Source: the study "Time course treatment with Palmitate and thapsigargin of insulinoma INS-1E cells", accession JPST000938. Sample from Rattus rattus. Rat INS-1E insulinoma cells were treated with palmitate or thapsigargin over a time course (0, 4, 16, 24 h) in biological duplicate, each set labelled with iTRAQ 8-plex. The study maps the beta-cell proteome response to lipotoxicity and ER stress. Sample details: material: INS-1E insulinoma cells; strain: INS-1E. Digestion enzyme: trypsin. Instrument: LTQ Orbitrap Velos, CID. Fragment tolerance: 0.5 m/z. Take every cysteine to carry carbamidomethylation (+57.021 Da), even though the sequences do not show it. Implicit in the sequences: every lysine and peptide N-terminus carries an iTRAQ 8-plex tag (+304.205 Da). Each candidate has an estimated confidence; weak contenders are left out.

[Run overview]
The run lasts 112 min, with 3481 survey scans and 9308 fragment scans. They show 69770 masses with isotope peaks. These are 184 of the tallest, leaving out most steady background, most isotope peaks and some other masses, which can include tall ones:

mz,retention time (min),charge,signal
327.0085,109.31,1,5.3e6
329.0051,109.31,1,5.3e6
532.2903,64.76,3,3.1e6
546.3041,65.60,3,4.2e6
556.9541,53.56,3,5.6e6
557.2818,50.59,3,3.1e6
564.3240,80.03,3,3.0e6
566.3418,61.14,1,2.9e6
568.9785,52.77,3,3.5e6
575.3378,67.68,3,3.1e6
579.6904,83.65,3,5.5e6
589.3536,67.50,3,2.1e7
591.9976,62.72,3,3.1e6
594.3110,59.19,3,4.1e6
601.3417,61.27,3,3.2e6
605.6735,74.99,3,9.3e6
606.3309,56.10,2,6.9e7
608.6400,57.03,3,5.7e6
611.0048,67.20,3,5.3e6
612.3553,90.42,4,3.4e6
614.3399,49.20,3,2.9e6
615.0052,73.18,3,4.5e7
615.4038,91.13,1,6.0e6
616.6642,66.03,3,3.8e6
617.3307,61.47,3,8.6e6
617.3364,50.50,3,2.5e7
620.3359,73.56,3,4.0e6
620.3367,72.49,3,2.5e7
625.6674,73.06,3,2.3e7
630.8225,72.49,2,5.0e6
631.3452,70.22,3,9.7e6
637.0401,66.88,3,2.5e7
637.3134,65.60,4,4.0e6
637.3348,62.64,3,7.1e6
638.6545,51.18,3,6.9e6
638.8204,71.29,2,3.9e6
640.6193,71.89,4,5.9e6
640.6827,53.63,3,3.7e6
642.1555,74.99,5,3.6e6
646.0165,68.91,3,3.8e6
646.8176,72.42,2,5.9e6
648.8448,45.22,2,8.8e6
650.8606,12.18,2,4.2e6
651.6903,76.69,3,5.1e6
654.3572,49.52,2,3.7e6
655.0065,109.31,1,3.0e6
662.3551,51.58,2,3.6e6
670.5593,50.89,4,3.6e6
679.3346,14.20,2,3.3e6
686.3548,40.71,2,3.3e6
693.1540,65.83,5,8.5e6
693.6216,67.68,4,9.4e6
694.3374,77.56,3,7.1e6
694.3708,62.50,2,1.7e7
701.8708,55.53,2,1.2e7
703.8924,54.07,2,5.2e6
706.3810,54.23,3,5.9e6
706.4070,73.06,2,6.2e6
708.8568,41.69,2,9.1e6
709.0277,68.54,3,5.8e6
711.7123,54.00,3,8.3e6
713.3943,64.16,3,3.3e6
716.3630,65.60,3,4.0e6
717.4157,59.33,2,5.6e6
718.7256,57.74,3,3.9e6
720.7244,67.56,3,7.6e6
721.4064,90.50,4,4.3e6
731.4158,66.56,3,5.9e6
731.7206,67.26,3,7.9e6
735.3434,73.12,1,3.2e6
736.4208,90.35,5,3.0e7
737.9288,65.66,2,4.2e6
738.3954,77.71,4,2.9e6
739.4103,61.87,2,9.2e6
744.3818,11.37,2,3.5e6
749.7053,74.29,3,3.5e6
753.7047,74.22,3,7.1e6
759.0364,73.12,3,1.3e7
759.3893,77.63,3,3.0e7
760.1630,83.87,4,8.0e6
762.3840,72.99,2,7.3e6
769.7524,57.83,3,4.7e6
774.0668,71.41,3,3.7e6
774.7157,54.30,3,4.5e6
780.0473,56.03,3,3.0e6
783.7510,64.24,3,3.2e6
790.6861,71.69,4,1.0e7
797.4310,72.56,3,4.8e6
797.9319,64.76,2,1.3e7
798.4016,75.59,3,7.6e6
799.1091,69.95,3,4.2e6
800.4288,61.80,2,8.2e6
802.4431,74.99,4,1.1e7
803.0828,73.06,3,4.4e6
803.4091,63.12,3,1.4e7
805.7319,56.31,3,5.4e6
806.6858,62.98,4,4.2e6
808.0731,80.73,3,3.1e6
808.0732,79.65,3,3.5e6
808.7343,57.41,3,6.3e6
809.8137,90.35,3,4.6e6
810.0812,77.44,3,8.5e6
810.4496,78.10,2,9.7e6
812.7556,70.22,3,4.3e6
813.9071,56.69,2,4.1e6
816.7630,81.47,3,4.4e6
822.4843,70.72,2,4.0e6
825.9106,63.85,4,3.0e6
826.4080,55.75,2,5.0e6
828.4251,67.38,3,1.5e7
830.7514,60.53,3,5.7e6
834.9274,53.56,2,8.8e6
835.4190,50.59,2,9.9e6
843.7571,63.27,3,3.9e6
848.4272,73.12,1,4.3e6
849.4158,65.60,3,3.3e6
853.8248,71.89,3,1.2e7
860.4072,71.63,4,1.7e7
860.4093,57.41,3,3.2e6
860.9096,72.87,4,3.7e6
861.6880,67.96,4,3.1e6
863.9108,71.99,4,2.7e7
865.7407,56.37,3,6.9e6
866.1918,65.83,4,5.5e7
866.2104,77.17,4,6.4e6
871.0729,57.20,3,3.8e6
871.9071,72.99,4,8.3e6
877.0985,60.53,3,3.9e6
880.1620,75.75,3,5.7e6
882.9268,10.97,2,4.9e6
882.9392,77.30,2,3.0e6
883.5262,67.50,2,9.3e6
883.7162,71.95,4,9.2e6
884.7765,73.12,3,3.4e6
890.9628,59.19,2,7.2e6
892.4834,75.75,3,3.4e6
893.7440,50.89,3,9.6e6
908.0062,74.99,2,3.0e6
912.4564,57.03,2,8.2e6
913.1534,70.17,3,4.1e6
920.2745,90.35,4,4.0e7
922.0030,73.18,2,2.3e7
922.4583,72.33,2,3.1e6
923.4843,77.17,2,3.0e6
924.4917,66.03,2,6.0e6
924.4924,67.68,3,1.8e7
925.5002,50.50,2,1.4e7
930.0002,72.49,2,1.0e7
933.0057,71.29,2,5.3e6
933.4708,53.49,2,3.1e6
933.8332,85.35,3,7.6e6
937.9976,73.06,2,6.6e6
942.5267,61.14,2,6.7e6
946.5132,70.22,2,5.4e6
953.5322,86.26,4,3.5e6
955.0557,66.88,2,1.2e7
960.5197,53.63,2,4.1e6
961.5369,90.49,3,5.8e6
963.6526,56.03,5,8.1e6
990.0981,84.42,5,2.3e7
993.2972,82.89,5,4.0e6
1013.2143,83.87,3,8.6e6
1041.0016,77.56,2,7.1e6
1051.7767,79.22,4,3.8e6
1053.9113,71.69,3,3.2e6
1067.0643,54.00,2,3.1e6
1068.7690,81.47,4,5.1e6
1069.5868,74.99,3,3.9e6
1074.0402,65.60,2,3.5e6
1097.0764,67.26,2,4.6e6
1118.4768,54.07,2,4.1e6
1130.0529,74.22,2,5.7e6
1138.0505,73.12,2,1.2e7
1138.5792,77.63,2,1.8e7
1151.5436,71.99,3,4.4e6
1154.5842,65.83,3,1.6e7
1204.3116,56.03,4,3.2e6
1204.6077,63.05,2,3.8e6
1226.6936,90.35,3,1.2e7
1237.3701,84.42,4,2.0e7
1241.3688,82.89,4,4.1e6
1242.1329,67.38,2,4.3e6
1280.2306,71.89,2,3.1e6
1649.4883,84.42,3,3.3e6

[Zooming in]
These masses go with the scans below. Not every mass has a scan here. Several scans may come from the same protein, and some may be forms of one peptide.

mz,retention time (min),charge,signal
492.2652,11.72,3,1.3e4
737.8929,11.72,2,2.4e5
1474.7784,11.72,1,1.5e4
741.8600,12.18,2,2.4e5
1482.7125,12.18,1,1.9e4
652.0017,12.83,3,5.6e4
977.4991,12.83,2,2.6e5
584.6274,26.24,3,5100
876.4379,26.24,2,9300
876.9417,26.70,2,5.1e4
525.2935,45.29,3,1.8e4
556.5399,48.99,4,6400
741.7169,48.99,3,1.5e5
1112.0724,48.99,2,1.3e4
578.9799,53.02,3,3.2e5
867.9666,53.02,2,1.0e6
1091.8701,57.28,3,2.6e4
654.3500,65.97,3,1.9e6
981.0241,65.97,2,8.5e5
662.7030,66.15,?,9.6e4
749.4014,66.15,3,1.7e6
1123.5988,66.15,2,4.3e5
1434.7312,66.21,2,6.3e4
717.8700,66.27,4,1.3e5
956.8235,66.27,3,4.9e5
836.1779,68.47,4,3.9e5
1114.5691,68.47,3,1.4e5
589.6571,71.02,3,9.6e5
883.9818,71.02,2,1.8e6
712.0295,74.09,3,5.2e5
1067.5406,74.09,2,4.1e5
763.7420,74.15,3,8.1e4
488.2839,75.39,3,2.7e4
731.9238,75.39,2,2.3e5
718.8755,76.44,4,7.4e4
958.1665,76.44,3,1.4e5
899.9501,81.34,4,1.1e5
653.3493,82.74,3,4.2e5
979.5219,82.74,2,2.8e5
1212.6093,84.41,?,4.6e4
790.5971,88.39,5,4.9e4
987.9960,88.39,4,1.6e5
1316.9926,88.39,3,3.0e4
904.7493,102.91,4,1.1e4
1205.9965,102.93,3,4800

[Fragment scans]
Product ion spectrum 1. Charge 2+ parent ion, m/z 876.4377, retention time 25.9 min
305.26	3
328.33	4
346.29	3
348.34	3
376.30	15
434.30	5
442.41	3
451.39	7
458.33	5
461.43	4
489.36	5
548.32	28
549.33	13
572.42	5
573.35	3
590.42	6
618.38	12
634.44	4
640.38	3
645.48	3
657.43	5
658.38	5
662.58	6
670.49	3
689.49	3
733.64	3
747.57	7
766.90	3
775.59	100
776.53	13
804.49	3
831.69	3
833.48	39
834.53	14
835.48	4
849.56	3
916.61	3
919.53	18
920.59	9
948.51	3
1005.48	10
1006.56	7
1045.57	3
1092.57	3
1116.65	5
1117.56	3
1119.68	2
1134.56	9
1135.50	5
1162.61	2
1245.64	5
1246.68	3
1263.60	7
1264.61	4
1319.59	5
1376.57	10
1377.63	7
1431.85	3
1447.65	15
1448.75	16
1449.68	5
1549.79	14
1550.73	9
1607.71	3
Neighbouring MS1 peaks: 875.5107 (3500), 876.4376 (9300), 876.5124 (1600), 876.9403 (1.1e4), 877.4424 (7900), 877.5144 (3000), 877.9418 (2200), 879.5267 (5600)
Assignment: ALEEGDGSVSGSSPR
Match confidence: 0.99
Protein: Formin-binding protein 4 (Fnbp4, A6HN70, Rattus norvegicus)
Assigned peaks:
348.34	a1
376.30	b1
461.43	a2
489.36	b2
572.42	y6-H2O
618.38	b3
689.49	y7
747.57	b4
804.49	b5
833.48	y9
834.53	y9 isotope
919.53	b6
920.59	b6 isotope
1005.48	y11
1006.56	y11 isotope
1045.57	b8-H2O
1116.65	y12-H2O
1134.56	y12
1135.50	y12 isotope
1162.61	b9
1245.64	y13-H2O
1246.68	y13-H2O isotope
1263.60	y13
1264.61	y13 isotope
1376.57	y14
1377.63	y14 isotope
1549.79	a14

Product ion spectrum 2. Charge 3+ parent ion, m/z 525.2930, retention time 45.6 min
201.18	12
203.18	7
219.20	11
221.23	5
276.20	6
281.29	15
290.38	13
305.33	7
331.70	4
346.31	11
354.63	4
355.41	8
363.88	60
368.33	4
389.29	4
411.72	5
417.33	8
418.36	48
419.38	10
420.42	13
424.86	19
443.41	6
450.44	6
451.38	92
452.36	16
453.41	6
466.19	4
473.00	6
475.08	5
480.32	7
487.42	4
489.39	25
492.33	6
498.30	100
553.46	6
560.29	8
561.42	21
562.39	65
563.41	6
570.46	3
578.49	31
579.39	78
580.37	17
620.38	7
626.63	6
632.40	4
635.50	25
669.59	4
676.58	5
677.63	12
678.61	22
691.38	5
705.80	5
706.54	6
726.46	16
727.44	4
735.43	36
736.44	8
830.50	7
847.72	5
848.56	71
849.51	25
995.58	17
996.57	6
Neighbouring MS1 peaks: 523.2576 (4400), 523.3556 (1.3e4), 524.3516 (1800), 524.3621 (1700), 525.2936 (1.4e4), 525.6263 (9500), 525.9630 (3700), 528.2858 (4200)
Assignment: ISDDLM[Oxidation]QK
Match confidence: 0.99
Protein: 26S proteasome non-ATPase regulatory subunit 3 (Psmd3, A6HIT6, Rattus norvegicus)
Assigned peaks:
290.38	y2^2+
363.88	y3^2+
368.33	b4^2+
418.36	b1
419.38	b1 isotope
420.42	y4^2+
424.86	b5^2+
451.38	y1
452.36	y1 isotope
487.42	b2-H2O
489.39	b6-H2O^2+
498.30	b6^2+
561.42	y2-H2O
562.39	b7^2+
579.39	y2
580.37	y2 isotope
620.38	b3
726.46	y3
727.44	y3 isotope
735.43	b4
736.44	b4 isotope
830.50	b5-H2O
848.56	b5
849.51	b5 isotope
995.58	b6
996.57	b6 isotope

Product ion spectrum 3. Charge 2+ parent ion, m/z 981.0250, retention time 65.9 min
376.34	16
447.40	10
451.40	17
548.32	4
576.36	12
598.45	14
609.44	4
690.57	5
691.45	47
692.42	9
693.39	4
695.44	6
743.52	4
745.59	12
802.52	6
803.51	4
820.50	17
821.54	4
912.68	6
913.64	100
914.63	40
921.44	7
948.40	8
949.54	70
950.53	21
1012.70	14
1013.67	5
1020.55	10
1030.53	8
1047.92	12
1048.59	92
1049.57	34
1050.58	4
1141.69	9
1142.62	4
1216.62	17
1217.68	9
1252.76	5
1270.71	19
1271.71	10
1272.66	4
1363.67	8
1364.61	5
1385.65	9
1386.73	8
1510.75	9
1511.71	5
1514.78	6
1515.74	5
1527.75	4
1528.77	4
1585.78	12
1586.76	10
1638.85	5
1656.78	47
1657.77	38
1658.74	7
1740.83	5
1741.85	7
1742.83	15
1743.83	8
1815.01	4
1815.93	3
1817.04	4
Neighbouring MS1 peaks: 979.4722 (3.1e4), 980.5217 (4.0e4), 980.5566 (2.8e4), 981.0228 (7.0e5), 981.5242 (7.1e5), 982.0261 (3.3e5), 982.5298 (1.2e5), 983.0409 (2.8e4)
Assignment: AAEDEEVPAFFK
Match confidence: 0.99
Protein: Dihydropyrimidinase-related protein 2 (Dpysl2, A0A8I6ANE0, Rattus norvegicus)
Assigned peaks:
376.34	b1
447.40	b2
451.40	y1
548.32	a3
576.36	b3
598.45	y2
691.45	b4
692.42	b4 isotope
745.59	y3
802.52	b5-H2O
803.51	b5-H2O isotope
820.50	b5
821.54	b5 isotope
913.64	y5
914.63	y5 isotope
921.44	a6
949.54	b6
950.53	b6 isotope
1012.70	y6
1013.67	y6 isotope
1020.55	a7
1030.53	b7-H2O
1048.59	b7
1049.57	b7 isotope
1141.69	y7
1142.62	y7 isotope
1216.62	b9
1217.68	b9 isotope
1252.76	y8-H2O
1270.71	y8
1271.71	y8 isotope
1363.67	b10
1364.61	b10 isotope
1385.65	y9
1386.73	y9 isotope
1510.75	b11
1511.71	b11 isotope
1514.78	y10
1515.74	y10 isotope
1585.78	y11
1586.76	y11 isotope

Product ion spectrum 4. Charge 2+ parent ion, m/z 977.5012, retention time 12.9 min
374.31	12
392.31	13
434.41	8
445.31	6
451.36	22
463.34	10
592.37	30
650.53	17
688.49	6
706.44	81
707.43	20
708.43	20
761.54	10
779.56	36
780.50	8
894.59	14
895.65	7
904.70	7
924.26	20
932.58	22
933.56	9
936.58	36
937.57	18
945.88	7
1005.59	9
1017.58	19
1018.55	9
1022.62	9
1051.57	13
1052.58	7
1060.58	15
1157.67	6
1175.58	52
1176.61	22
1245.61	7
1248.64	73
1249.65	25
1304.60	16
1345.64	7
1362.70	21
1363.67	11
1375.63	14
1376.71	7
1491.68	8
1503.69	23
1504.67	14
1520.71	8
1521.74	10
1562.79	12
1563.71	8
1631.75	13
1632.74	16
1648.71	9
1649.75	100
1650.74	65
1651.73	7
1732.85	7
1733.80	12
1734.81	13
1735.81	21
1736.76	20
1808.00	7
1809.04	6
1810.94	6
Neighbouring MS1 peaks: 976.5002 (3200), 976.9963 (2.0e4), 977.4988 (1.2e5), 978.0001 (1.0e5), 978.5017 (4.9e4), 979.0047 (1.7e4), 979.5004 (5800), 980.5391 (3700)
Assignment: SAENPEQDEAQK
Match confidence: 0.99
Protein: O-acyltransferase (Soat1, A6ID11, Rattus norvegicus)
Assigned peaks:
392.31	b1
434.41	y1-NH3
445.31	b2-H2O
451.36	y1
463.34	b2
592.37	b3
650.53	y3
688.49	b4-H2O
706.44	b4
707.43	b4 isotope
761.54	y4-H2O
779.56	y4
780.50	y4 isotope
894.59	y5
895.65	y5 isotope
932.58	b6
933.56	b6 isotope
1005.59	y6-NH3
1022.62	y6
1060.58	b7
1157.67	b8-H2O
1175.58	b8
1176.61	b8 isotope
1248.64	y8
1249.65	y8 isotope
1304.60	b9
1345.64	y9-NH3
1362.70	y9
1363.67	y9 isotope
1375.63	b10
1376.71	b10 isotope
1491.68	y10
1503.69	b11
1504.67	b11 isotope
1562.79	y11
1563.71	y11 isotope

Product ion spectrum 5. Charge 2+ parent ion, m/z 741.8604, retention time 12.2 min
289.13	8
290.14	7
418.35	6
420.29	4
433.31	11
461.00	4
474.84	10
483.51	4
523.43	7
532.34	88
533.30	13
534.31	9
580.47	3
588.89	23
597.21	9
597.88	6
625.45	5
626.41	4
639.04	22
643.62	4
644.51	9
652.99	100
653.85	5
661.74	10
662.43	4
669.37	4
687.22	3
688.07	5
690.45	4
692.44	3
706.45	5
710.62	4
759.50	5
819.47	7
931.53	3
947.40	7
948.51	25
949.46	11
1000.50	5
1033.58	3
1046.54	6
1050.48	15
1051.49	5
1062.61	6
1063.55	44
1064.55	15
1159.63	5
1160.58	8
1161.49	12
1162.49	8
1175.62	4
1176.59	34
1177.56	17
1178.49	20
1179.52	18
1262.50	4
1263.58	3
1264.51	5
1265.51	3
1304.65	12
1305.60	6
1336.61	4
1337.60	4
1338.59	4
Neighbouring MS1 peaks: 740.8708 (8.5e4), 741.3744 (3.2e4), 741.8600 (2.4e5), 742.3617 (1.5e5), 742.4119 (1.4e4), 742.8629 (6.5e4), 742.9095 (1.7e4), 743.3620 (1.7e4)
Assignment: QTREEDLQC
Match confidence: 0.99
Protein: TPD52 like 1 (Tpd52l1, A0A8I6G8U7, Rattus norvegicus)
Assigned peaks:
289.13	y2-H2O
420.29	y3
433.31	b1
474.84	b5^2+
532.34	b6^2+
534.31	b2
588.89	b7^2+
652.99	b8^2+
662.43	a3
690.45	b3
819.47	b4
931.53	b5-NH3
948.51	b5
949.46	y7
1046.54	b6-NH3
1050.48	y8
1051.49	y8 isotope
1063.55	b6
1064.55	b6 isotope
1159.63	b7-NH3
1176.59	b7
1177.56	b7 isotope
1304.65	b8
1305.60	b8 isotope

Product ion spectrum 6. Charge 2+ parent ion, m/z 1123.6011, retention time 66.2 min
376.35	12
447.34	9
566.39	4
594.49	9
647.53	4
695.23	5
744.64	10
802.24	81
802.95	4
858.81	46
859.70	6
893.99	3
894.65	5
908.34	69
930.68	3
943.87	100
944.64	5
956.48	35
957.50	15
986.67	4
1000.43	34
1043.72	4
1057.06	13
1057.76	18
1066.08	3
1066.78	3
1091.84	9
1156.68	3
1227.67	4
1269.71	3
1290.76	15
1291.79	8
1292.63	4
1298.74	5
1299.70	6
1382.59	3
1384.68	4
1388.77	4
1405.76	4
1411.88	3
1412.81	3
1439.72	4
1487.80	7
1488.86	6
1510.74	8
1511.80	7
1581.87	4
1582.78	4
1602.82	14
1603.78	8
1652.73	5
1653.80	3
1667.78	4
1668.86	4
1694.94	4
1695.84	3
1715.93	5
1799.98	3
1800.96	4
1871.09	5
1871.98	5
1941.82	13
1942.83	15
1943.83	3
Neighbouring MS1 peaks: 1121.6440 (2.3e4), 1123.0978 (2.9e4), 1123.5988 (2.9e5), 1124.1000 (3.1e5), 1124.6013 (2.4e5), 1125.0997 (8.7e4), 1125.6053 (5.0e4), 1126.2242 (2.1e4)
Assignment: AAFSCDKVDIVAIND
Match confidence: 0.99
Protein: Glyceraldehyde-3-phosphate dehydrogenase (Gapdh, P04797, Rattus norvegicus)
Assigned peaks:
376.35	b1
447.34	b2
566.39	a3
594.49	b3
744.64	b8^2+
802.24	b9^2+
858.81	y8 or b10^2+
908.34	b11^2+
943.87	b12^2+
956.48	b6
957.50	b6 isotope
1000.43	b13^2+
1057.06	b14^2+
1290.76	y9
1291.79	y9 isotope
1405.76	y10
1487.80	b8
1488.86	b8 isotope
1602.82	b9
1603.78	b9 isotope
1652.73	y12
1653.80	y12 isotope
1715.93	b10
1799.98	y13
1800.96	y13 isotope
1871.09	y14
1871.98	y14 isotope

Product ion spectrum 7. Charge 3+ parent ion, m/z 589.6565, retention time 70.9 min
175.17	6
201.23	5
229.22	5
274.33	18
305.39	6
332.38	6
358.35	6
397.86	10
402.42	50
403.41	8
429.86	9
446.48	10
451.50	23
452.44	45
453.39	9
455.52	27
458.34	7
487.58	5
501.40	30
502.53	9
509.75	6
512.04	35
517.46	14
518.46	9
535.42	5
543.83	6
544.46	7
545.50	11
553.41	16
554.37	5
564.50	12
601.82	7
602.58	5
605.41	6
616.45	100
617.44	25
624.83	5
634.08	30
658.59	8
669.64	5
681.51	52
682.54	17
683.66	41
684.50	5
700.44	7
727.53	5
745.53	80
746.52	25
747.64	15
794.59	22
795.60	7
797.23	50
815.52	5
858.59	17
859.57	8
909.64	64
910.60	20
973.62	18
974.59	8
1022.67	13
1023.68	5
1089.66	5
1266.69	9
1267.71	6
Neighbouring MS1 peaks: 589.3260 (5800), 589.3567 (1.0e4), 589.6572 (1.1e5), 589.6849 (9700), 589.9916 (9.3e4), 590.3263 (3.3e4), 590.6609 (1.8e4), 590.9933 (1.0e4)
Assignment: FTQLDLEDVQVR
Match confidence: 0.99
Protein: Structural maintenance of chromosomes protein (Smc4, A0A8I5ZMN6, Rattus norvegicus)
Assigned peaks:
175.17	y1
274.33	y2
397.86	b4^2+
402.42	y3
403.41	y3 isotope
429.86	y7^2+
452.44	b1
453.39	b1 isotope
455.52	b5^2+
487.58	y8^2+
501.40	y4
502.53	y4 isotope
512.04	b6^2+
543.83	y9^2+
553.41	b2
554.37	b2 isotope
616.45	y5
617.44	y5 isotope
634.08	b8^2+
658.59	y11^2+
681.51	b3
682.54	b3 isotope
683.66	b9^2+
727.53	y6-H2O
745.53	y6
746.52	y6 isotope
794.59	b4
795.60	b4 isotope
797.23	b11^2+
858.59	y7
859.57	y7 isotope
909.64	b5
910.60	b5 isotope
973.62	y8
974.59	y8 isotope
1022.67	b6
1023.68	b6 isotope
1266.69	b8
1267.71	b8 isotope

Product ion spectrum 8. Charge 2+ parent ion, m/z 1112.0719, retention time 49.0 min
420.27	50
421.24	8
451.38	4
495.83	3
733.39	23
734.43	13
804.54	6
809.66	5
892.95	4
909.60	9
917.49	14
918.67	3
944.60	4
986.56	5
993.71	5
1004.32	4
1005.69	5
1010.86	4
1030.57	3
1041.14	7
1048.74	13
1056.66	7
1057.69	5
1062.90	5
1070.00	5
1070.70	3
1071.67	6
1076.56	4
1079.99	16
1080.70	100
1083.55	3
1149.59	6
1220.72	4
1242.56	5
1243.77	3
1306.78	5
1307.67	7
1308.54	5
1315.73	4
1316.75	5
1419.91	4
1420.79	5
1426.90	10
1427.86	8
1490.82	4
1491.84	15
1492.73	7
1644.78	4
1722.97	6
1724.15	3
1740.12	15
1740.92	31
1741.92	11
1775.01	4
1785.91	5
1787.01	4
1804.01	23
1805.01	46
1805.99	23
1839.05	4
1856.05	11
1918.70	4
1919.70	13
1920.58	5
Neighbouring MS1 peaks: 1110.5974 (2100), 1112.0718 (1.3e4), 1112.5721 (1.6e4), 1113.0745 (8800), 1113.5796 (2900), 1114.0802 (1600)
Assignment: DPTDALSYM[Oxidation]TTQQK
Match confidence: 0.99
Protein: Spermatid perinuclear RNA-binding protein (Strbp, Q9JKU6, Rattus norvegicus)
Assigned peaks:
420.27	b1
421.24	b1 isotope
451.38	y1
733.39	b4
734.43	b4 isotope
804.54	b5
909.60	y5
917.49	b6
918.67	b6 isotope
986.56	b7-H2O
1056.66	y6
1057.69	y6 isotope
1149.59	b8-H2O
1306.78	y8
1419.91	y9
1490.82	y10
1644.78	b12
1785.91	y13-H2O
1804.01	y13

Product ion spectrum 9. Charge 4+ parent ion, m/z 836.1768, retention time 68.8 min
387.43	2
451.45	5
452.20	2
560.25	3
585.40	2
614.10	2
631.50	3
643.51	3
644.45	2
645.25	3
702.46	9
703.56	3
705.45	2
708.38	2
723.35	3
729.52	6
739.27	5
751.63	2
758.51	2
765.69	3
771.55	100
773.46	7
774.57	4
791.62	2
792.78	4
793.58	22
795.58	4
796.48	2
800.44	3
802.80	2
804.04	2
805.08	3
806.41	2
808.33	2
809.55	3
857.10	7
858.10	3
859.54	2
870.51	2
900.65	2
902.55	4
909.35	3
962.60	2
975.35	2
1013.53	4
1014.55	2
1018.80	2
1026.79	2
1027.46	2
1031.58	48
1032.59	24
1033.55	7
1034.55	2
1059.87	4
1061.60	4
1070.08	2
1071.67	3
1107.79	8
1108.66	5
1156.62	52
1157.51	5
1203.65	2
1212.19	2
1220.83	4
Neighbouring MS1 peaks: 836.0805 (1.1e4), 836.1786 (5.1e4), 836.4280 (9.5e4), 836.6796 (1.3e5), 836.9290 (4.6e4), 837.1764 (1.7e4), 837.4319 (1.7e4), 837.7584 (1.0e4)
Assignment: ALAAAAEEPPPADTPAASVSAFDLGEQRER
Match confidence: 0.90
Protein: Centromere protein V (Cenpv, D4A9A3, Rattus norvegicus)
Assigned peaks:
631.50	b4
702.46	b5
703.56	b5 isotope
773.46	b6
774.57	b6 isotope
870.51	y7-NH3
902.55	b7
1013.53	b8-H2O
1014.55	b8-H2O isotope
1031.58	b8
1032.59	b8 isotope
1061.60	b20^2+

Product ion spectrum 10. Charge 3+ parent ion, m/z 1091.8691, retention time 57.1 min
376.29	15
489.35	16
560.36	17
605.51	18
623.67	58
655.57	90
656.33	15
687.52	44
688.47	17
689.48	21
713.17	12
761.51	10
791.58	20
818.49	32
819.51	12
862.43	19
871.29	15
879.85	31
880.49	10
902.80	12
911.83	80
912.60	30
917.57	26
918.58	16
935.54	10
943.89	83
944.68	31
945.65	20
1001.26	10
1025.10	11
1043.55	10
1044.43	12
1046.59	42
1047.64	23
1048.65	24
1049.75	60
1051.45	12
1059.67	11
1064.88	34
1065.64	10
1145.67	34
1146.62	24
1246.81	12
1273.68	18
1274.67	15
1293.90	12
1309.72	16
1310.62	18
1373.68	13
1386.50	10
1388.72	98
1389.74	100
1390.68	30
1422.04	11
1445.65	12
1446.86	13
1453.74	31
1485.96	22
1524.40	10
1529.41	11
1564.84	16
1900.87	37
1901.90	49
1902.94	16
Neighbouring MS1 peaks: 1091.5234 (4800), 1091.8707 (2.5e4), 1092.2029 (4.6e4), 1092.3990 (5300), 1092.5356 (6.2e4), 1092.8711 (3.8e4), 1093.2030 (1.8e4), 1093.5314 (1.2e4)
Assignment: ALAEEVEVQDGPNEDGNM[Oxidation]FM[Oxidation]RPGK
Match confidence: 0.99
Protein: Cytochrome c-1 (Cyc1, D3ZFQ8, Rattus norvegicus)
Assigned peaks:
376.29	b1
489.35	b2
560.36	b3
605.51	y3
687.52	y9^2+
689.48	b4
761.51	y4
818.49	b5
819.51	b5 isotope
862.43	y20^3+
917.57	b6
918.58	b6 isotope
943.89	y14^2+
1001.26	y15^2+
1046.59	b7
1047.64	b7 isotope
1064.88	y16^2+
1145.67	b8
1146.62	b8 isotope
1273.68	b9
1274.67	b9 isotope
1373.68	y9
1388.72	b10
1389.74	b10 isotope
1445.65	b11
1900.87	b15
1901.90	b15 isotope

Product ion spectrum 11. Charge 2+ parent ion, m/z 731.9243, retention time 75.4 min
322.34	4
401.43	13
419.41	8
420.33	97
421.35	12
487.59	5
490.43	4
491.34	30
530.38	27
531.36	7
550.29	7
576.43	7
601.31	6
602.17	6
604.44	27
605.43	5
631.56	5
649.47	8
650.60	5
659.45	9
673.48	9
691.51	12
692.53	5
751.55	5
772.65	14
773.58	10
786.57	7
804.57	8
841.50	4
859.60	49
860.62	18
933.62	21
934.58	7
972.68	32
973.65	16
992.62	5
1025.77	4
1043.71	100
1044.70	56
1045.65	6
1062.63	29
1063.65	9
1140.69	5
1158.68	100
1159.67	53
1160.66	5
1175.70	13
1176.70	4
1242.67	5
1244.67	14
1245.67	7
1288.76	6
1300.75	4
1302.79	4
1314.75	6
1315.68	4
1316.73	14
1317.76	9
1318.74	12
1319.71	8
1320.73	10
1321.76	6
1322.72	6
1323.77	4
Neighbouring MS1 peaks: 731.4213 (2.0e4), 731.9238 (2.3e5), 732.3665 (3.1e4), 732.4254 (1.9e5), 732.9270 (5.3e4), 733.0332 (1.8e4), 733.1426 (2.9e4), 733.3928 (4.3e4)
Assignment: DALSLEEILR
Match confidence: 0.99
Protein: Spire-type actin nucleation factor 1 (Spire1, A0A0G2JZR0, Rattus norvegicus)
Assigned peaks:
401.43	y3
420.33	b1
421.35	b1 isotope
491.34	b2
530.38	y4
531.36	y4 isotope
576.43	a3
604.44	b3
605.43	b3 isotope
659.45	y5
673.48	b4-H2O
691.51	b4
692.53	b4 isotope
772.65	y6
786.57	b5-H2O
804.57	b5
841.50	y7-H2O
859.60	y7
860.62	y7 isotope
933.62	b6
934.58	b6 isotope
972.68	y8
973.65	y8 isotope
1025.77	y9-H2O
1043.71	y9
1044.70	y9 isotope
1062.63	b7
1063.65	b7 isotope
1175.70	b8
1176.70	b8 isotope
1288.76	b9

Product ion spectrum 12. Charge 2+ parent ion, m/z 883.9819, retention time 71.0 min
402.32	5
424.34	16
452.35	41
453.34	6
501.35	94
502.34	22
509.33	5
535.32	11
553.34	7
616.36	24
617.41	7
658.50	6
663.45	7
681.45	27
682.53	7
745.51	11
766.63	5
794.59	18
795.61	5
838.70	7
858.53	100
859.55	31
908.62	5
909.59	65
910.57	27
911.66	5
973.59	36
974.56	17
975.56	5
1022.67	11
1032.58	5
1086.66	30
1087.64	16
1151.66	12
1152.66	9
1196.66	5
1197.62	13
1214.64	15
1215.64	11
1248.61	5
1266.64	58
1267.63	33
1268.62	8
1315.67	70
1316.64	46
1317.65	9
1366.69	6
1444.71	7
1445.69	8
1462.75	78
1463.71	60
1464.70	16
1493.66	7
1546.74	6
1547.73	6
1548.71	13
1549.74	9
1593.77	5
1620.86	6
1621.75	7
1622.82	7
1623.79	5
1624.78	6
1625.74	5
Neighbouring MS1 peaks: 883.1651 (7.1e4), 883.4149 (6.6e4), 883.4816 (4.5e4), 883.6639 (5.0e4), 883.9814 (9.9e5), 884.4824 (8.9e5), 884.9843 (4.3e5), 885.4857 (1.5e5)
The same neutral mass as scan 7, at another charge and at about the same time. The peaks in common include that scan's b8, y3, y4, y5, y6, y7, y8 and y11^2+.
Assignment: FTQLDLEDVQVR
Match confidence: 0.99
Protein: Structural maintenance of chromosomes protein (Smc4, A0A8I5ZMN6, Rattus norvegicus)
Assigned peaks:
402.32	y3
424.34	a1
452.35	b1
453.34	b1 isotope
501.35	y4
502.34	y4 isotope
535.32	b2-H2O
553.34	b2
616.36	y5
617.41	y5 isotope
658.50	y11^2+
663.45	b3-H2O
681.45	b3
682.53	b3 isotope
745.51	y6
766.63	a4
794.59	b4
795.61	b4 isotope
858.53	y7
859.55	y7 isotope
909.59	b5
910.57	b5 isotope
973.59	y8
974.56	y8 isotope
1022.67	b6
1086.66	y9
1087.64	y9 isotope
1151.66	b7
1152.66	b7 isotope
1196.66	y10-H2O
1197.62	y10-NH3
1214.64	y10
1215.64	y10 isotope
1248.61	b8-H2O
1266.64	b8
1267.63	b8 isotope
1315.67	y11
1316.64	y11 isotope

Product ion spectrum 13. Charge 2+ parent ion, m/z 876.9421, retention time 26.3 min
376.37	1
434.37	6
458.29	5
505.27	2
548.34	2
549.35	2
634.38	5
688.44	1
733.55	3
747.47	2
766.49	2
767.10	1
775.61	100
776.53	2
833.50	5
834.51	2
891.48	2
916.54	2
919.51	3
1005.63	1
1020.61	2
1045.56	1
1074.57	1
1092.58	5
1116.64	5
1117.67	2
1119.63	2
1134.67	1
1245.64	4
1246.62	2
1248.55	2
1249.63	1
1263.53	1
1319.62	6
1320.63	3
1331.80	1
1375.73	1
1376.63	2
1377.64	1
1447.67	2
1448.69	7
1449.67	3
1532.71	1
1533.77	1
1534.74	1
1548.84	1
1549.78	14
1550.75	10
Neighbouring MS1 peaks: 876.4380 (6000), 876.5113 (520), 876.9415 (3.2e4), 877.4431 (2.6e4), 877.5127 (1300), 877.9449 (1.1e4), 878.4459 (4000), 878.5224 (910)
Assignment: ALEEGDGSVSGSSPR isolated at M+1
Match confidence: 0.90
Protein: Formin-binding protein 4 (Fnbp4, A6HN70, Rattus norvegicus)
Assigned peaks:
833.50	y9
834.51	y9 isotope
919.51	b6
1116.64	y12-H2O
1117.67	y12-H2O isotope
1245.64	y13-H2O
1549.78	a14

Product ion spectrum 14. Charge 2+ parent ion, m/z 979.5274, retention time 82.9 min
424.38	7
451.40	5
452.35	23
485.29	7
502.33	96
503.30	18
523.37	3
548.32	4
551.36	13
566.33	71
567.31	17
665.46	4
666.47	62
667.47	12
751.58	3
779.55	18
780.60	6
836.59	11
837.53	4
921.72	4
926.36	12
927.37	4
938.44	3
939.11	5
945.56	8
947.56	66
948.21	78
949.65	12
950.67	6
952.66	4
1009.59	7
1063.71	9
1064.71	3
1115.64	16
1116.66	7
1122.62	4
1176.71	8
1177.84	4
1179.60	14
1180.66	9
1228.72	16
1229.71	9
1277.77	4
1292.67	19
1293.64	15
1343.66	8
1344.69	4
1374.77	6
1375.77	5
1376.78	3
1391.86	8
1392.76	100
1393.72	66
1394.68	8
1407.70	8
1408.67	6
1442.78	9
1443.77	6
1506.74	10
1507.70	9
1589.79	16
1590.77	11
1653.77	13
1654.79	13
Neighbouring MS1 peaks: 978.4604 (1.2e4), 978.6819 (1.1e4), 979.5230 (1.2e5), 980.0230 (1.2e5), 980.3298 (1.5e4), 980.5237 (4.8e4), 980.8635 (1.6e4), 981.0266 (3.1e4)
Assignment: FVDIGINLTDPM[Oxidation]FR
Match confidence: 0.90
Protein: Deoxyribonuclease TATDN1 (Tatdn1, A0A8I6AHP3, Rattus norvegicus)
Assigned peaks:
424.38	a1
451.40	y3-H2O
452.35	b1
523.37	a2
548.32	y4-H2O
551.36	b2
566.33	y4
567.31	y4 isotope
666.47	b3
667.47	b3 isotope
751.58	a4
779.55	b4
780.60	b4 isotope
836.59	b5
837.53	b5 isotope
921.72	a6
949.65	b6
950.67	b6 isotope
1009.59	y8
1063.71	b7
1064.71	b7 isotope
1122.62	y9
1176.71	b8
1177.84	b8 isotope
1179.60	y10
1180.66	y10 isotope
1277.77	b9
1292.67	y11
1293.64	y11 isotope
1374.77	b10-H2O
1392.76	b10
1393.72	b10 isotope
1407.70	y12
1408.67	y12 isotope
1506.74	y13
1507.70	y13 isotope

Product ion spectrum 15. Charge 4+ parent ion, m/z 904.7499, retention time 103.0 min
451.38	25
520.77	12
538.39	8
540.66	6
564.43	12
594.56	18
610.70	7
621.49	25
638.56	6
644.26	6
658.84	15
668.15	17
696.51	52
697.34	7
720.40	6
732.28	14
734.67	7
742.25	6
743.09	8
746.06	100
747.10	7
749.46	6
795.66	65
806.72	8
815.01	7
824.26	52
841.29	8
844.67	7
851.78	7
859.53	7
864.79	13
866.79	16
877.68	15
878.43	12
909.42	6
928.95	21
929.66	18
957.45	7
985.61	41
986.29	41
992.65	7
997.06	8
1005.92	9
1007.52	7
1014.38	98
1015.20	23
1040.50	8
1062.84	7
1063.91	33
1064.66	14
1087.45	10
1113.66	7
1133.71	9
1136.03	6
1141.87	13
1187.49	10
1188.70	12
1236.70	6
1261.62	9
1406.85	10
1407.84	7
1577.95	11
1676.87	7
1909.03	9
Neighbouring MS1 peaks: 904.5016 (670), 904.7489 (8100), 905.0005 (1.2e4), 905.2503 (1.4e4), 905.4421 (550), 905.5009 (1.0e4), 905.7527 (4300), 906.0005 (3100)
Assignment: TQDVEYM[Oxidation]FGVVGIPVTEIALAAQELGIK
Match confidence: 0.99
Protein: 2-hydroxyacyl-CoA lyase 1 (Hacl1, Q8CHM7, Rattus norvegicus)
Assigned peaks:
451.38	y1
520.77	b6^2+
564.43	y2
594.56	b7^2+
621.49	y3
668.15	b8^2+
696.51	b9^2+
720.40	a4
734.67	y4
746.06	b10^2+
795.66	b11^2+
824.26	b12^2+
859.53	b5-H2O
877.68	b5
928.95	b14^2+ or y15^2+
985.61	y16^2+
1014.38	y17^2+
1040.50	b6
1062.84	y7
1063.91	y18^2+
1113.66	y19^2+
1133.71	y8
1141.87	y20^2+
1187.49	b7

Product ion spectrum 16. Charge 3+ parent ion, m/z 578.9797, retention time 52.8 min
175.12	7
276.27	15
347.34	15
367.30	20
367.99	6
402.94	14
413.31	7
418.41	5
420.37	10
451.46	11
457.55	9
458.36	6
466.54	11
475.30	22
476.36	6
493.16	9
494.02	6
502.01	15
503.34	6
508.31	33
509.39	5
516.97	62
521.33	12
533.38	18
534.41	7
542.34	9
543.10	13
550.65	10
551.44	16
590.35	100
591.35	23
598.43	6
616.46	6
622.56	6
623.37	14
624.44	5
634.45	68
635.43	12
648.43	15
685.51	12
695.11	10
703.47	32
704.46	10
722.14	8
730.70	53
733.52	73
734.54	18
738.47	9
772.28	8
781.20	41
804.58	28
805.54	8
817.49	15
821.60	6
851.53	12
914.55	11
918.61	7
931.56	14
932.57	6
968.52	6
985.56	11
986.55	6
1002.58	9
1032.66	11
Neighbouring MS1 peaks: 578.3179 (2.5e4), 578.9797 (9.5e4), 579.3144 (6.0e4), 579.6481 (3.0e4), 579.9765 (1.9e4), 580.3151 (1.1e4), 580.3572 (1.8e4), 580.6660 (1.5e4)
Assignment: DTLVANNLDQATR
Match confidence: 0.99
Protein: Structural maintenance of chromosomes protein (Smc4, A0A8I5ZMN6, Rattus norvegicus)
Assigned peaks:
175.12	y1
276.27	y2
347.34	y3
402.94	b5^2+
420.37	b1
466.54	y8^2+
475.30	y4
476.36	y4 isotope
502.01	y9^2+
503.34	b2-H2O
516.97	b7^2+
521.33	b2
542.34	y10-H2O^2+
551.44	y10^2+
590.35	y5
591.35	y5 isotope
616.46	b3-H2O
634.45	b3
635.43	b3 isotope
695.11	b10^2+
703.47	y6
704.46	y6 isotope
730.70	b11^2+
733.52	b4
734.54	b4 isotope
781.20	b12^2+
804.58	b5
805.54	b5 isotope
817.49	y7
914.55	y8-NH3
918.61	b6
931.56	y8
932.57	y8 isotope
985.56	y9-NH3
986.55	y9-NH3 isotope
1002.58	y9
1032.66	b7

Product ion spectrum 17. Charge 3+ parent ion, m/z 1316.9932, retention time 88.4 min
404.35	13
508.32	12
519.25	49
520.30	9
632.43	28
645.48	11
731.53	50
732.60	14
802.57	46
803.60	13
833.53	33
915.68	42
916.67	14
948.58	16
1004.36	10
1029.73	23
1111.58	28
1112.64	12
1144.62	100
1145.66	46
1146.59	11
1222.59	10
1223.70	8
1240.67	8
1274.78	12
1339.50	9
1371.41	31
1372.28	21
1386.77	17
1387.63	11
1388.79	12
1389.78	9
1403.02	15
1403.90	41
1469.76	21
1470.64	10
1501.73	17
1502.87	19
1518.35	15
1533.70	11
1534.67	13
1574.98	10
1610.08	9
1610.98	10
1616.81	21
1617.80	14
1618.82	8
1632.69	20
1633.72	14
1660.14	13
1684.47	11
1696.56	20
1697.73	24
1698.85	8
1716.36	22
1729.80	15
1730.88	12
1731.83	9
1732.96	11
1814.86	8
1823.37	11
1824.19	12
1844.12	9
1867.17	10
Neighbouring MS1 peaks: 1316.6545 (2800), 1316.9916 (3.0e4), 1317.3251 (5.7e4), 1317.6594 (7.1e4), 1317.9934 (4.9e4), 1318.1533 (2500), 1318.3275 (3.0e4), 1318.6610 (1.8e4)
Assignment: VDIVAINDPFIDLNYM[Oxidation]VYM[Oxidation]FQYDSTHGK
Match confidence: 0.99
Protein: Glyceraldehyde-3-phosphate dehydrogenase (Gapdh, P04797, Rattus norvegicus)
Assigned peaks:
404.35	b1
508.32	y2
519.25	b2
520.30	b2 isotope
632.43	b3
645.48	y3
731.53	b4
732.60	b4 isotope
802.57	b5
803.60	b5 isotope
833.53	y5
915.68	b6
916.67	b6 isotope
948.58	y6
1004.36	b15^2+
1029.73	b7
1111.58	y7
1112.64	y7 isotope
1144.62	b8 or y26^3+
1222.59	y8-NH3
1386.77	y9
1387.63	y9 isotope
1388.79	b10
1389.78	b10 isotope
1533.70	y10
1534.67	y10 isotope
1610.08	y24^2+
1616.81	b12
1617.80	b12 isotope
1844.12	b14

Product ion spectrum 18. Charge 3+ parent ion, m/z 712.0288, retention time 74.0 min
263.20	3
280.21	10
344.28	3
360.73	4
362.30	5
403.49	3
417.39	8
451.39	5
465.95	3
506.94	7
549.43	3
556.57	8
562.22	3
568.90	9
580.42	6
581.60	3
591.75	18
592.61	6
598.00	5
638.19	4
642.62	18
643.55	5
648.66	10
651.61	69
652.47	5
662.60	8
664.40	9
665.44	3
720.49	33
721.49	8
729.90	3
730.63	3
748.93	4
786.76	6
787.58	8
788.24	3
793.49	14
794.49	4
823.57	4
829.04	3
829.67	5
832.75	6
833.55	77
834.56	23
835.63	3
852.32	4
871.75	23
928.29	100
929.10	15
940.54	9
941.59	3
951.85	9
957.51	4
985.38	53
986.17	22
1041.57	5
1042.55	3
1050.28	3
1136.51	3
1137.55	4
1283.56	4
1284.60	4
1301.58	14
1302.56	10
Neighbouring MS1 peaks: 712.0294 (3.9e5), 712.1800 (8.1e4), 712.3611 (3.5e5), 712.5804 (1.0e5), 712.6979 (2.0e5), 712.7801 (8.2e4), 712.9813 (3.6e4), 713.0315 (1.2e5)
Assignment: TGQEIPYTFEDRINF
Match confidence: 0.99
Protein: Serine hydroxymethyltransferase (Shmt2, A6HQW0, Rattus norvegicus)
Assigned peaks:
263.20	y2-NH3
280.21	y2
417.39	b5^2+
549.43	y4
598.00	b8^2+
642.62	y10-H2O^2+
651.61	y10^2+
662.60	b9-H2O^2+
664.40	y5
665.44	y5 isotope
720.49	b4
721.49	b4 isotope
793.49	y6
794.49	y6 isotope
833.55	b5
834.56	b5 isotope
871.75	b12^2+
928.29	b13^2+
940.54	y7
941.59	y7 isotope
985.38	b14^2+
1041.57	y8
1042.55	y8 isotope
1301.58	y10
1302.56	y10 isotope

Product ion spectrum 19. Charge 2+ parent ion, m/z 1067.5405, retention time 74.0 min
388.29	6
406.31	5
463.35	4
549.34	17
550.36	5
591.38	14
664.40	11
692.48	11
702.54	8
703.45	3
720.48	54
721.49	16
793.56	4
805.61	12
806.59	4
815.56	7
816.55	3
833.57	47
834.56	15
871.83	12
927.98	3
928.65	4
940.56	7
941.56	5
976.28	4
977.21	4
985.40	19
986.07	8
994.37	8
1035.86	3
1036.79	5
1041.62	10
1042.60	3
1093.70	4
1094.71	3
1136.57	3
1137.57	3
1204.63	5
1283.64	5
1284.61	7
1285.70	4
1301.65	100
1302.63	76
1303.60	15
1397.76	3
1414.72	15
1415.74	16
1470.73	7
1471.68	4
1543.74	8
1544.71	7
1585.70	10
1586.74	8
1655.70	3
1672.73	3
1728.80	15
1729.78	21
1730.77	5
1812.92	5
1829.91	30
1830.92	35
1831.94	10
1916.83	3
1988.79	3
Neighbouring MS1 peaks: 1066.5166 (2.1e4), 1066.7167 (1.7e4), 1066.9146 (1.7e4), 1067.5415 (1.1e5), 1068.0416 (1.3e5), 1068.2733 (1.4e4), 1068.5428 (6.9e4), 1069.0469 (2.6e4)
The same neutral mass as scan 18, in a different charge state and at about the same time. Recurring here: that scan's b5, b13^2+, y4, y5, y6, y7, y8 and y10.
Assignment: TGQEIPYTFEDRINF
Match confidence: 0.99
Protein: Serine hydroxymethyltransferase (Shmt2, A6HQW0, Rattus norvegicus)
Assigned peaks:
406.31	b1
463.35	b2
549.34	y4
550.36	y4 isotope
591.38	b3
664.40	y5
692.48	a4
702.54	b4-H2O
720.48	b4
721.49	b4 isotope
793.56	y6
805.61	a5
815.56	b5-H2O
833.57	b5
834.56	b5 isotope
927.98	b13^2+
940.56	y7
941.56	y7 isotope
1041.62	y8
1042.60	y8 isotope
1093.70	b7
1094.71	b7 isotope
1204.63	y9
1283.64	y10-H2O
1284.61	y10-NH3
1285.70	y10-NH3 isotope
1301.65	y10
1302.63	y10 isotope
1397.76	y11-NH3
1414.72	y11
1415.74	y11 isotope
1470.73	b10
1471.68	b10 isotope
1543.74	y12
1544.71	y12 isotope
1585.70	b11
1586.74	b11 isotope
1728.80	y14

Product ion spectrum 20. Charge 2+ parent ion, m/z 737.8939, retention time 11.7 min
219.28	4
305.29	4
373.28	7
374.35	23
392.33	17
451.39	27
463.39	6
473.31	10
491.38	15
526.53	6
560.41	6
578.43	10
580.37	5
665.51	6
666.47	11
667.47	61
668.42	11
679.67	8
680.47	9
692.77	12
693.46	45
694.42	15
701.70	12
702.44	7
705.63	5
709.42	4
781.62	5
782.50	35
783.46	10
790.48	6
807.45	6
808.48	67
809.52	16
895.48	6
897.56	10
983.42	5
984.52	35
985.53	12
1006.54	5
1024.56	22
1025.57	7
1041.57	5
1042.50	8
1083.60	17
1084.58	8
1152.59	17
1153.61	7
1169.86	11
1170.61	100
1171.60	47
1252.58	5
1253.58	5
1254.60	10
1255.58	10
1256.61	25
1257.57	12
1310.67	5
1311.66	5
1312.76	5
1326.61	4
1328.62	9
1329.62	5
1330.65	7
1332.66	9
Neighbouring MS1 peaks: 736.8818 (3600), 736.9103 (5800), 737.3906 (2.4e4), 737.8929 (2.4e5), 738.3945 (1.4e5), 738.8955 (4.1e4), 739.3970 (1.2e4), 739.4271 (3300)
Assignment: SVSDDSEK
Match confidence: 0.99
Protein: Cullin-3 (Cul3, B5DF89, Rattus norvegicus)
Assigned peaks:
392.33	b1
451.39	y1
463.39	a2
473.31	b2-H2O
491.38	b2
560.41	b3-H2O
578.43	b3
580.37	y2
665.51	a4
667.47	y3
668.42	y3 isotope
693.46	b4
694.42	b4 isotope
782.50	y4
783.46	y4 isotope
790.48	b5-H2O
808.48	b5
809.52	b5 isotope
895.48	b6
897.56	y5
984.52	y6
985.53	y6 isotope
1006.54	b7-H2O
1024.56	b7
1025.57	b7 isotope
1083.60	y7
1084.58	y7 isotope

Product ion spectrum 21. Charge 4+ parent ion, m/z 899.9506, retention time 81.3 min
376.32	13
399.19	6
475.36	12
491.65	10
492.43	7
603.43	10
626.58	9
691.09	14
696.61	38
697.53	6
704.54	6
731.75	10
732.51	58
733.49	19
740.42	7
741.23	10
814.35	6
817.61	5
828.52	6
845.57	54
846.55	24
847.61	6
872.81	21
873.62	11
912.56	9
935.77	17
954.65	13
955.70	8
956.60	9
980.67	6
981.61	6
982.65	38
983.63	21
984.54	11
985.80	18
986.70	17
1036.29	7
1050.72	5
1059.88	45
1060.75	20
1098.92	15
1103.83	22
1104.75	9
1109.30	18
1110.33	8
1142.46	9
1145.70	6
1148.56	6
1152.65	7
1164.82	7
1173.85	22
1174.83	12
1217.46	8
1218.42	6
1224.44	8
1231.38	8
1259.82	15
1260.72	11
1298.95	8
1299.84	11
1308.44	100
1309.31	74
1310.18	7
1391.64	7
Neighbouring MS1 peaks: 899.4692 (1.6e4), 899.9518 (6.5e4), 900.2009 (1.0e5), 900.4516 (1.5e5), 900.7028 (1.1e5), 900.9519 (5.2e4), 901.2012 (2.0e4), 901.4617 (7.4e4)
Assignment: AVQEIHPGDEVFTSYIDLLYPTEDRNDR
Match confidence: 0.99
Protein: N-lysine methyltransferase SMYD2 (Smyd2, Q7M6Z3, Rattus norvegicus)
Assigned peaks:
376.32	b1
475.36	b2
603.43	b3
626.58	b9^2+
691.09	b10^2+
696.61	y11^2+
704.54	a4
732.51	b4
733.49	b4 isotope
740.42	b11^2+
817.61	a5
828.52	b5-NH3
845.57	b5
846.55	b5 isotope
872.81	y22^3+
935.77	y15^2+
954.65	a6
980.67	b15-H2O^2+
982.65	b6
983.63	b6 isotope
1050.72	y17-H2O^2+
1059.88	y17^2+
1103.83	b17^2+
1109.30	y18^2+
1148.56	y9-NH3
1173.85	y19^2+
1231.38	y20^2+
1259.82	y21^2+
1308.44	y22^2+
1391.64	y11

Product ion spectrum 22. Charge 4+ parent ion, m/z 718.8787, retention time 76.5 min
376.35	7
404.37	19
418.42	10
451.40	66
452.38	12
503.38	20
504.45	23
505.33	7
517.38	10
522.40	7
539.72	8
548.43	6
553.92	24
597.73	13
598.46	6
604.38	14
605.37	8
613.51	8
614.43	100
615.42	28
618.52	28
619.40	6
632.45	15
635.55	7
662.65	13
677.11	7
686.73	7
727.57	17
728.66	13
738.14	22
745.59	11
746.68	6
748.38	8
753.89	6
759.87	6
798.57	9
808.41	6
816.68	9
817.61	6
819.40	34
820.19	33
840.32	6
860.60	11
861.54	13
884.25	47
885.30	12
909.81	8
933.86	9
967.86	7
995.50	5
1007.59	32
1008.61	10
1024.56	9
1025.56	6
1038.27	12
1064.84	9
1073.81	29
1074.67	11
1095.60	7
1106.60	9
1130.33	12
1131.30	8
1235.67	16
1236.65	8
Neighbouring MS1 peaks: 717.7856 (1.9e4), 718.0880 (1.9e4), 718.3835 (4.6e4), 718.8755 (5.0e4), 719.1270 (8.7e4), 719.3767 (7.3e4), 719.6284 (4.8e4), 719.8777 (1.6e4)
Assignment: VVELDM[Oxidation]VEYGSQFQEALYK
Match confidence: 0.99
Protein: Glutaredoxin-2, mitochondrial (Glrx2, Q6AXW1, Rattus norvegicus)
Assigned peaks:
376.35	a1
404.37	b1
451.40	y1
452.38	y1 isotope
503.38	b2
504.45	b6^2+
604.38	a3
614.43	y2
615.42	y2 isotope
618.52	b8^2+
632.45	b3
727.57	y3
738.14	y10^2+
745.59	b4
746.68	b4 isotope
798.57	y4
819.40	y11^2+
860.60	b5
884.25	y12^2+
909.81	b13^2+
933.86	y13^2+
1007.59	b6
1008.61	b6 isotope
1038.27	b15^2+
1064.84	y15^2+ or b16-H2O^2+
1073.81	b16^2+
1106.60	b7
1130.33	b17^2+
1235.67	b8
1236.65	b8 isotope

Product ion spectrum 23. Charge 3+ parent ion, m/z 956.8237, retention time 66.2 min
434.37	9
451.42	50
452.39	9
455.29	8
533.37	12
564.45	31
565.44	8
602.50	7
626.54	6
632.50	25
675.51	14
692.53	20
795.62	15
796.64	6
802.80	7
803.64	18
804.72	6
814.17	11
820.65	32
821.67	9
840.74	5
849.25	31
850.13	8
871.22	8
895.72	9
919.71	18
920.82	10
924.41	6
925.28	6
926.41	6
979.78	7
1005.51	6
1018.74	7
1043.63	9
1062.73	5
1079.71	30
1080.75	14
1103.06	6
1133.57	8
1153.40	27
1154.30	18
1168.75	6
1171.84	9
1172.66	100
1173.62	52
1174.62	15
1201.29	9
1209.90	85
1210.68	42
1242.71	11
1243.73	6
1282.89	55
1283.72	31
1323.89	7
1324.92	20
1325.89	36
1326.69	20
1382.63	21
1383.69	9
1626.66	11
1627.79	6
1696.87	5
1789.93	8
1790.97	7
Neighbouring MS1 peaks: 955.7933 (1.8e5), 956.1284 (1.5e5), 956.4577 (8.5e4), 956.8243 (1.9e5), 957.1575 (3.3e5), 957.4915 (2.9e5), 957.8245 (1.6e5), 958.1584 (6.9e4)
Assignment: EVVYM[Oxidation]TEPIDEYCVQQLK
Match confidence: 0.99
Protein: Heat shock protein HSP 90-beta (Hsp90ab1, P34058, Rattus norvegicus)
Assigned peaks:
434.37	b1
451.42	y1
452.39	y1 isotope
533.37	b2
564.45	y2
565.44	y2 isotope
632.50	b3
675.51	y3-NH3
692.53	y3
795.62	b4
796.64	b4 isotope
803.64	y4-NH3
804.72	y4-NH3 isotope
814.17	b11^2+
820.65	y4
821.67	y4 isotope
849.25	y11^2+
895.72	b12^2+
919.71	y5
920.82	y5 isotope
1043.63	b6
1062.73	y6-NH3
1079.71	y6
1080.75	y6 isotope
1153.40	b16^2+
1168.75	y16^2+
1172.66	b7
1173.62	b7 isotope
1209.90	b17^2+
1242.71	y7
1243.73	y7 isotope
1696.87	y11
1789.93	b12
1790.97	b12 isotope

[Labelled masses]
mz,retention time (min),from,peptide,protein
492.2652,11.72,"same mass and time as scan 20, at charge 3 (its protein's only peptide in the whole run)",SVSDDSEK,Cul3 (rests on one peptide)
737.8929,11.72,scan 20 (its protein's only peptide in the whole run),SVSDDSEK,Cul3 (rests on one peptide)
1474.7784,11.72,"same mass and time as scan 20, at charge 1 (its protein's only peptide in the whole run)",SVSDDSEK,Cul3 (rests on one peptide)
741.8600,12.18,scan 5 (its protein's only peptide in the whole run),QTREEDLQC,Tpd52l1 (rests on one peptide)
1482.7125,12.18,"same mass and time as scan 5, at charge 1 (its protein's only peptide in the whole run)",QTREEDLQC,Tpd52l1 (rests on one peptide)
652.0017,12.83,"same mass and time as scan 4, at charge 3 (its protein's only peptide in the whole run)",SAENPEQDEAQK,Soat1 (rests on one peptide)
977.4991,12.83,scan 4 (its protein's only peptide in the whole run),SAENPEQDEAQK,Soat1 (rests on one peptide)
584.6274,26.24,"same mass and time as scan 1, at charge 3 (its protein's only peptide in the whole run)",ALEEGDGSVSGSSPR,Fnbp4 (rests on one peptide)
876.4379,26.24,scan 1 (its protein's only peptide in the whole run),ALEEGDGSVSGSSPR,Fnbp4 (rests on one peptide)
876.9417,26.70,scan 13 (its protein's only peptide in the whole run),ALEEGDGSVSGSSPR isolated at M+1,Fnbp4 (rests on one peptide)
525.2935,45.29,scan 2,ISDDLM[Oxidation]QK,Psmd3
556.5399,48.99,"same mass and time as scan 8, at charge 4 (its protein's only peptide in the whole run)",DPTDALSYM[Oxidation]TTQQK,Strbp (rests on one peptide)
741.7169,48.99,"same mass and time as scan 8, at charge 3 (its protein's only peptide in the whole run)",DPTDALSYM[Oxidation]TTQQK,Strbp (rests on one peptide)
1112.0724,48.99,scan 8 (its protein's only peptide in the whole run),DPTDALSYM[Oxidation]TTQQK,Strbp (rests on one peptide)
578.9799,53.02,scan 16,DTLVANNLDQATR,Smc4
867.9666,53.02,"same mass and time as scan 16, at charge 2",DTLVANNLDQATR,Smc4
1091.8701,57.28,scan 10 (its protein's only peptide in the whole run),ALAEEVEVQDGPNEDGNM[Oxidation]FM[Oxidation]RPGK,Cyc1 (rests on one peptide)
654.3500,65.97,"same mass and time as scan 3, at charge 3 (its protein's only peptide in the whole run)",AAEDEEVPAFFK,Dpysl2 (rests on one peptide)
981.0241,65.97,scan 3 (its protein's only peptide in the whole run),AAEDEEVPAFFK,Dpysl2 (rests on one peptide)
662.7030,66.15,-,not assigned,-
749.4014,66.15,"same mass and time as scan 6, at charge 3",AAFSCDKVDIVAIND,Gapdh
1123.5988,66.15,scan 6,AAFSCDKVDIVAIND,Gapdh
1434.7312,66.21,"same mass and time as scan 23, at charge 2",EVVYM[Oxidation]TEPIDEYCVQQLK,Hsp90ab1
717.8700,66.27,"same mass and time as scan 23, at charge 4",EVVYM[Oxidation]TEPIDEYCVQQLK,Hsp90ab1
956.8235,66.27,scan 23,EVVYM[Oxidation]TEPIDEYCVQQLK,Hsp90ab1
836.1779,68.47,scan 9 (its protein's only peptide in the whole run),ALAAAAEEPPPADTPAASVSAFDLGEQRER,Cenpv (rests on one peptide)
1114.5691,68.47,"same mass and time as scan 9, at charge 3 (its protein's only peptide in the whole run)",ALAAAAEEPPPADTPAASVSAFDLGEQRER,Cenpv (rests on one peptide)
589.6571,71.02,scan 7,FTQLDLEDVQVR,Smc4
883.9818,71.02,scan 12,FTQLDLEDVQVR,Smc4
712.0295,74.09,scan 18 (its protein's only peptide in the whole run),TGQEIPYTFEDRINF,Shmt2 (rests on one peptide)
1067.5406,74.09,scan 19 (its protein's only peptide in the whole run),TGQEIPYTFEDRINF,Shmt2 (rests on one peptide)
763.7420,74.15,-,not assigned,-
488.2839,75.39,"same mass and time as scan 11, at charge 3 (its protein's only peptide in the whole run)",DALSLEEILR,Spire1 (rests on one peptide)
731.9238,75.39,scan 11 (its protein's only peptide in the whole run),DALSLEEILR,Spire1 (rests on one peptide)
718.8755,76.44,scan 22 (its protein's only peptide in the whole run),VVELDM[Oxidation]VEYGSQFQEALYK,Glrx2 (rests on one peptide)
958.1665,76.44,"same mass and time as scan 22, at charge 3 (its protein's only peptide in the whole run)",VVELDM[Oxidation]VEYGSQFQEALYK,Glrx2 (rests on one peptide)
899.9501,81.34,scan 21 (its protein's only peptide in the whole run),AVQEIHPGDEVFTSYIDLLYPTEDRNDR,Smyd2 (rests on one peptide)
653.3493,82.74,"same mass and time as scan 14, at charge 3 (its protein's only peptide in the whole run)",FVDIGINLTDPM[Oxidation]FR,Tatdn1 (rests on one peptide)
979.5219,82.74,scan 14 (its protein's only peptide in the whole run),FVDIGINLTDPM[Oxidation]FR,Tatdn1 (rests on one peptide)
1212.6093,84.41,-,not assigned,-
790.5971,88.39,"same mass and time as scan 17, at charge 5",VDIVAINDPFIDLNYM[Oxidation]VYM[Oxidation]FQYDSTHGK,Gapdh
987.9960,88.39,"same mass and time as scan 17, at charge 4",VDIVAINDPFIDLNYM[Oxidation]VYM[Oxidation]FQYDSTHGK,Gapdh
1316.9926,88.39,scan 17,VDIVAINDPFIDLNYM[Oxidation]VYM[Oxidation]FQYDSTHGK,Gapdh
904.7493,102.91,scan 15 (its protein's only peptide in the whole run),TQDVEYM[Oxidation]FGVVGIPVTEIALAAQELGIK,Hacl1 (rests on one peptide)
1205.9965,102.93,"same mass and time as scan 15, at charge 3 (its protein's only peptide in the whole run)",TQDVEYM[Oxidation]FGVVGIPVTEIALAAQELGIK,Hacl1 (rests on one peptide)

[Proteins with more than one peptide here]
- Scans 6 and 17: 2 peptides of Glyceraldehyde-3-phosphate dehydrogenase (Gapdh, P04797, Rattus norvegicus). These scans cover residues 19-53 of its 333 residues.
- Scans 7, 12 and 16: 2 peptides of Structural maintenance of chromosomes protein (Smc4, A0A8I5ZMN6, Rattus norvegicus). These scans cover residues 388-399 and 712-724 of its 1286 residues.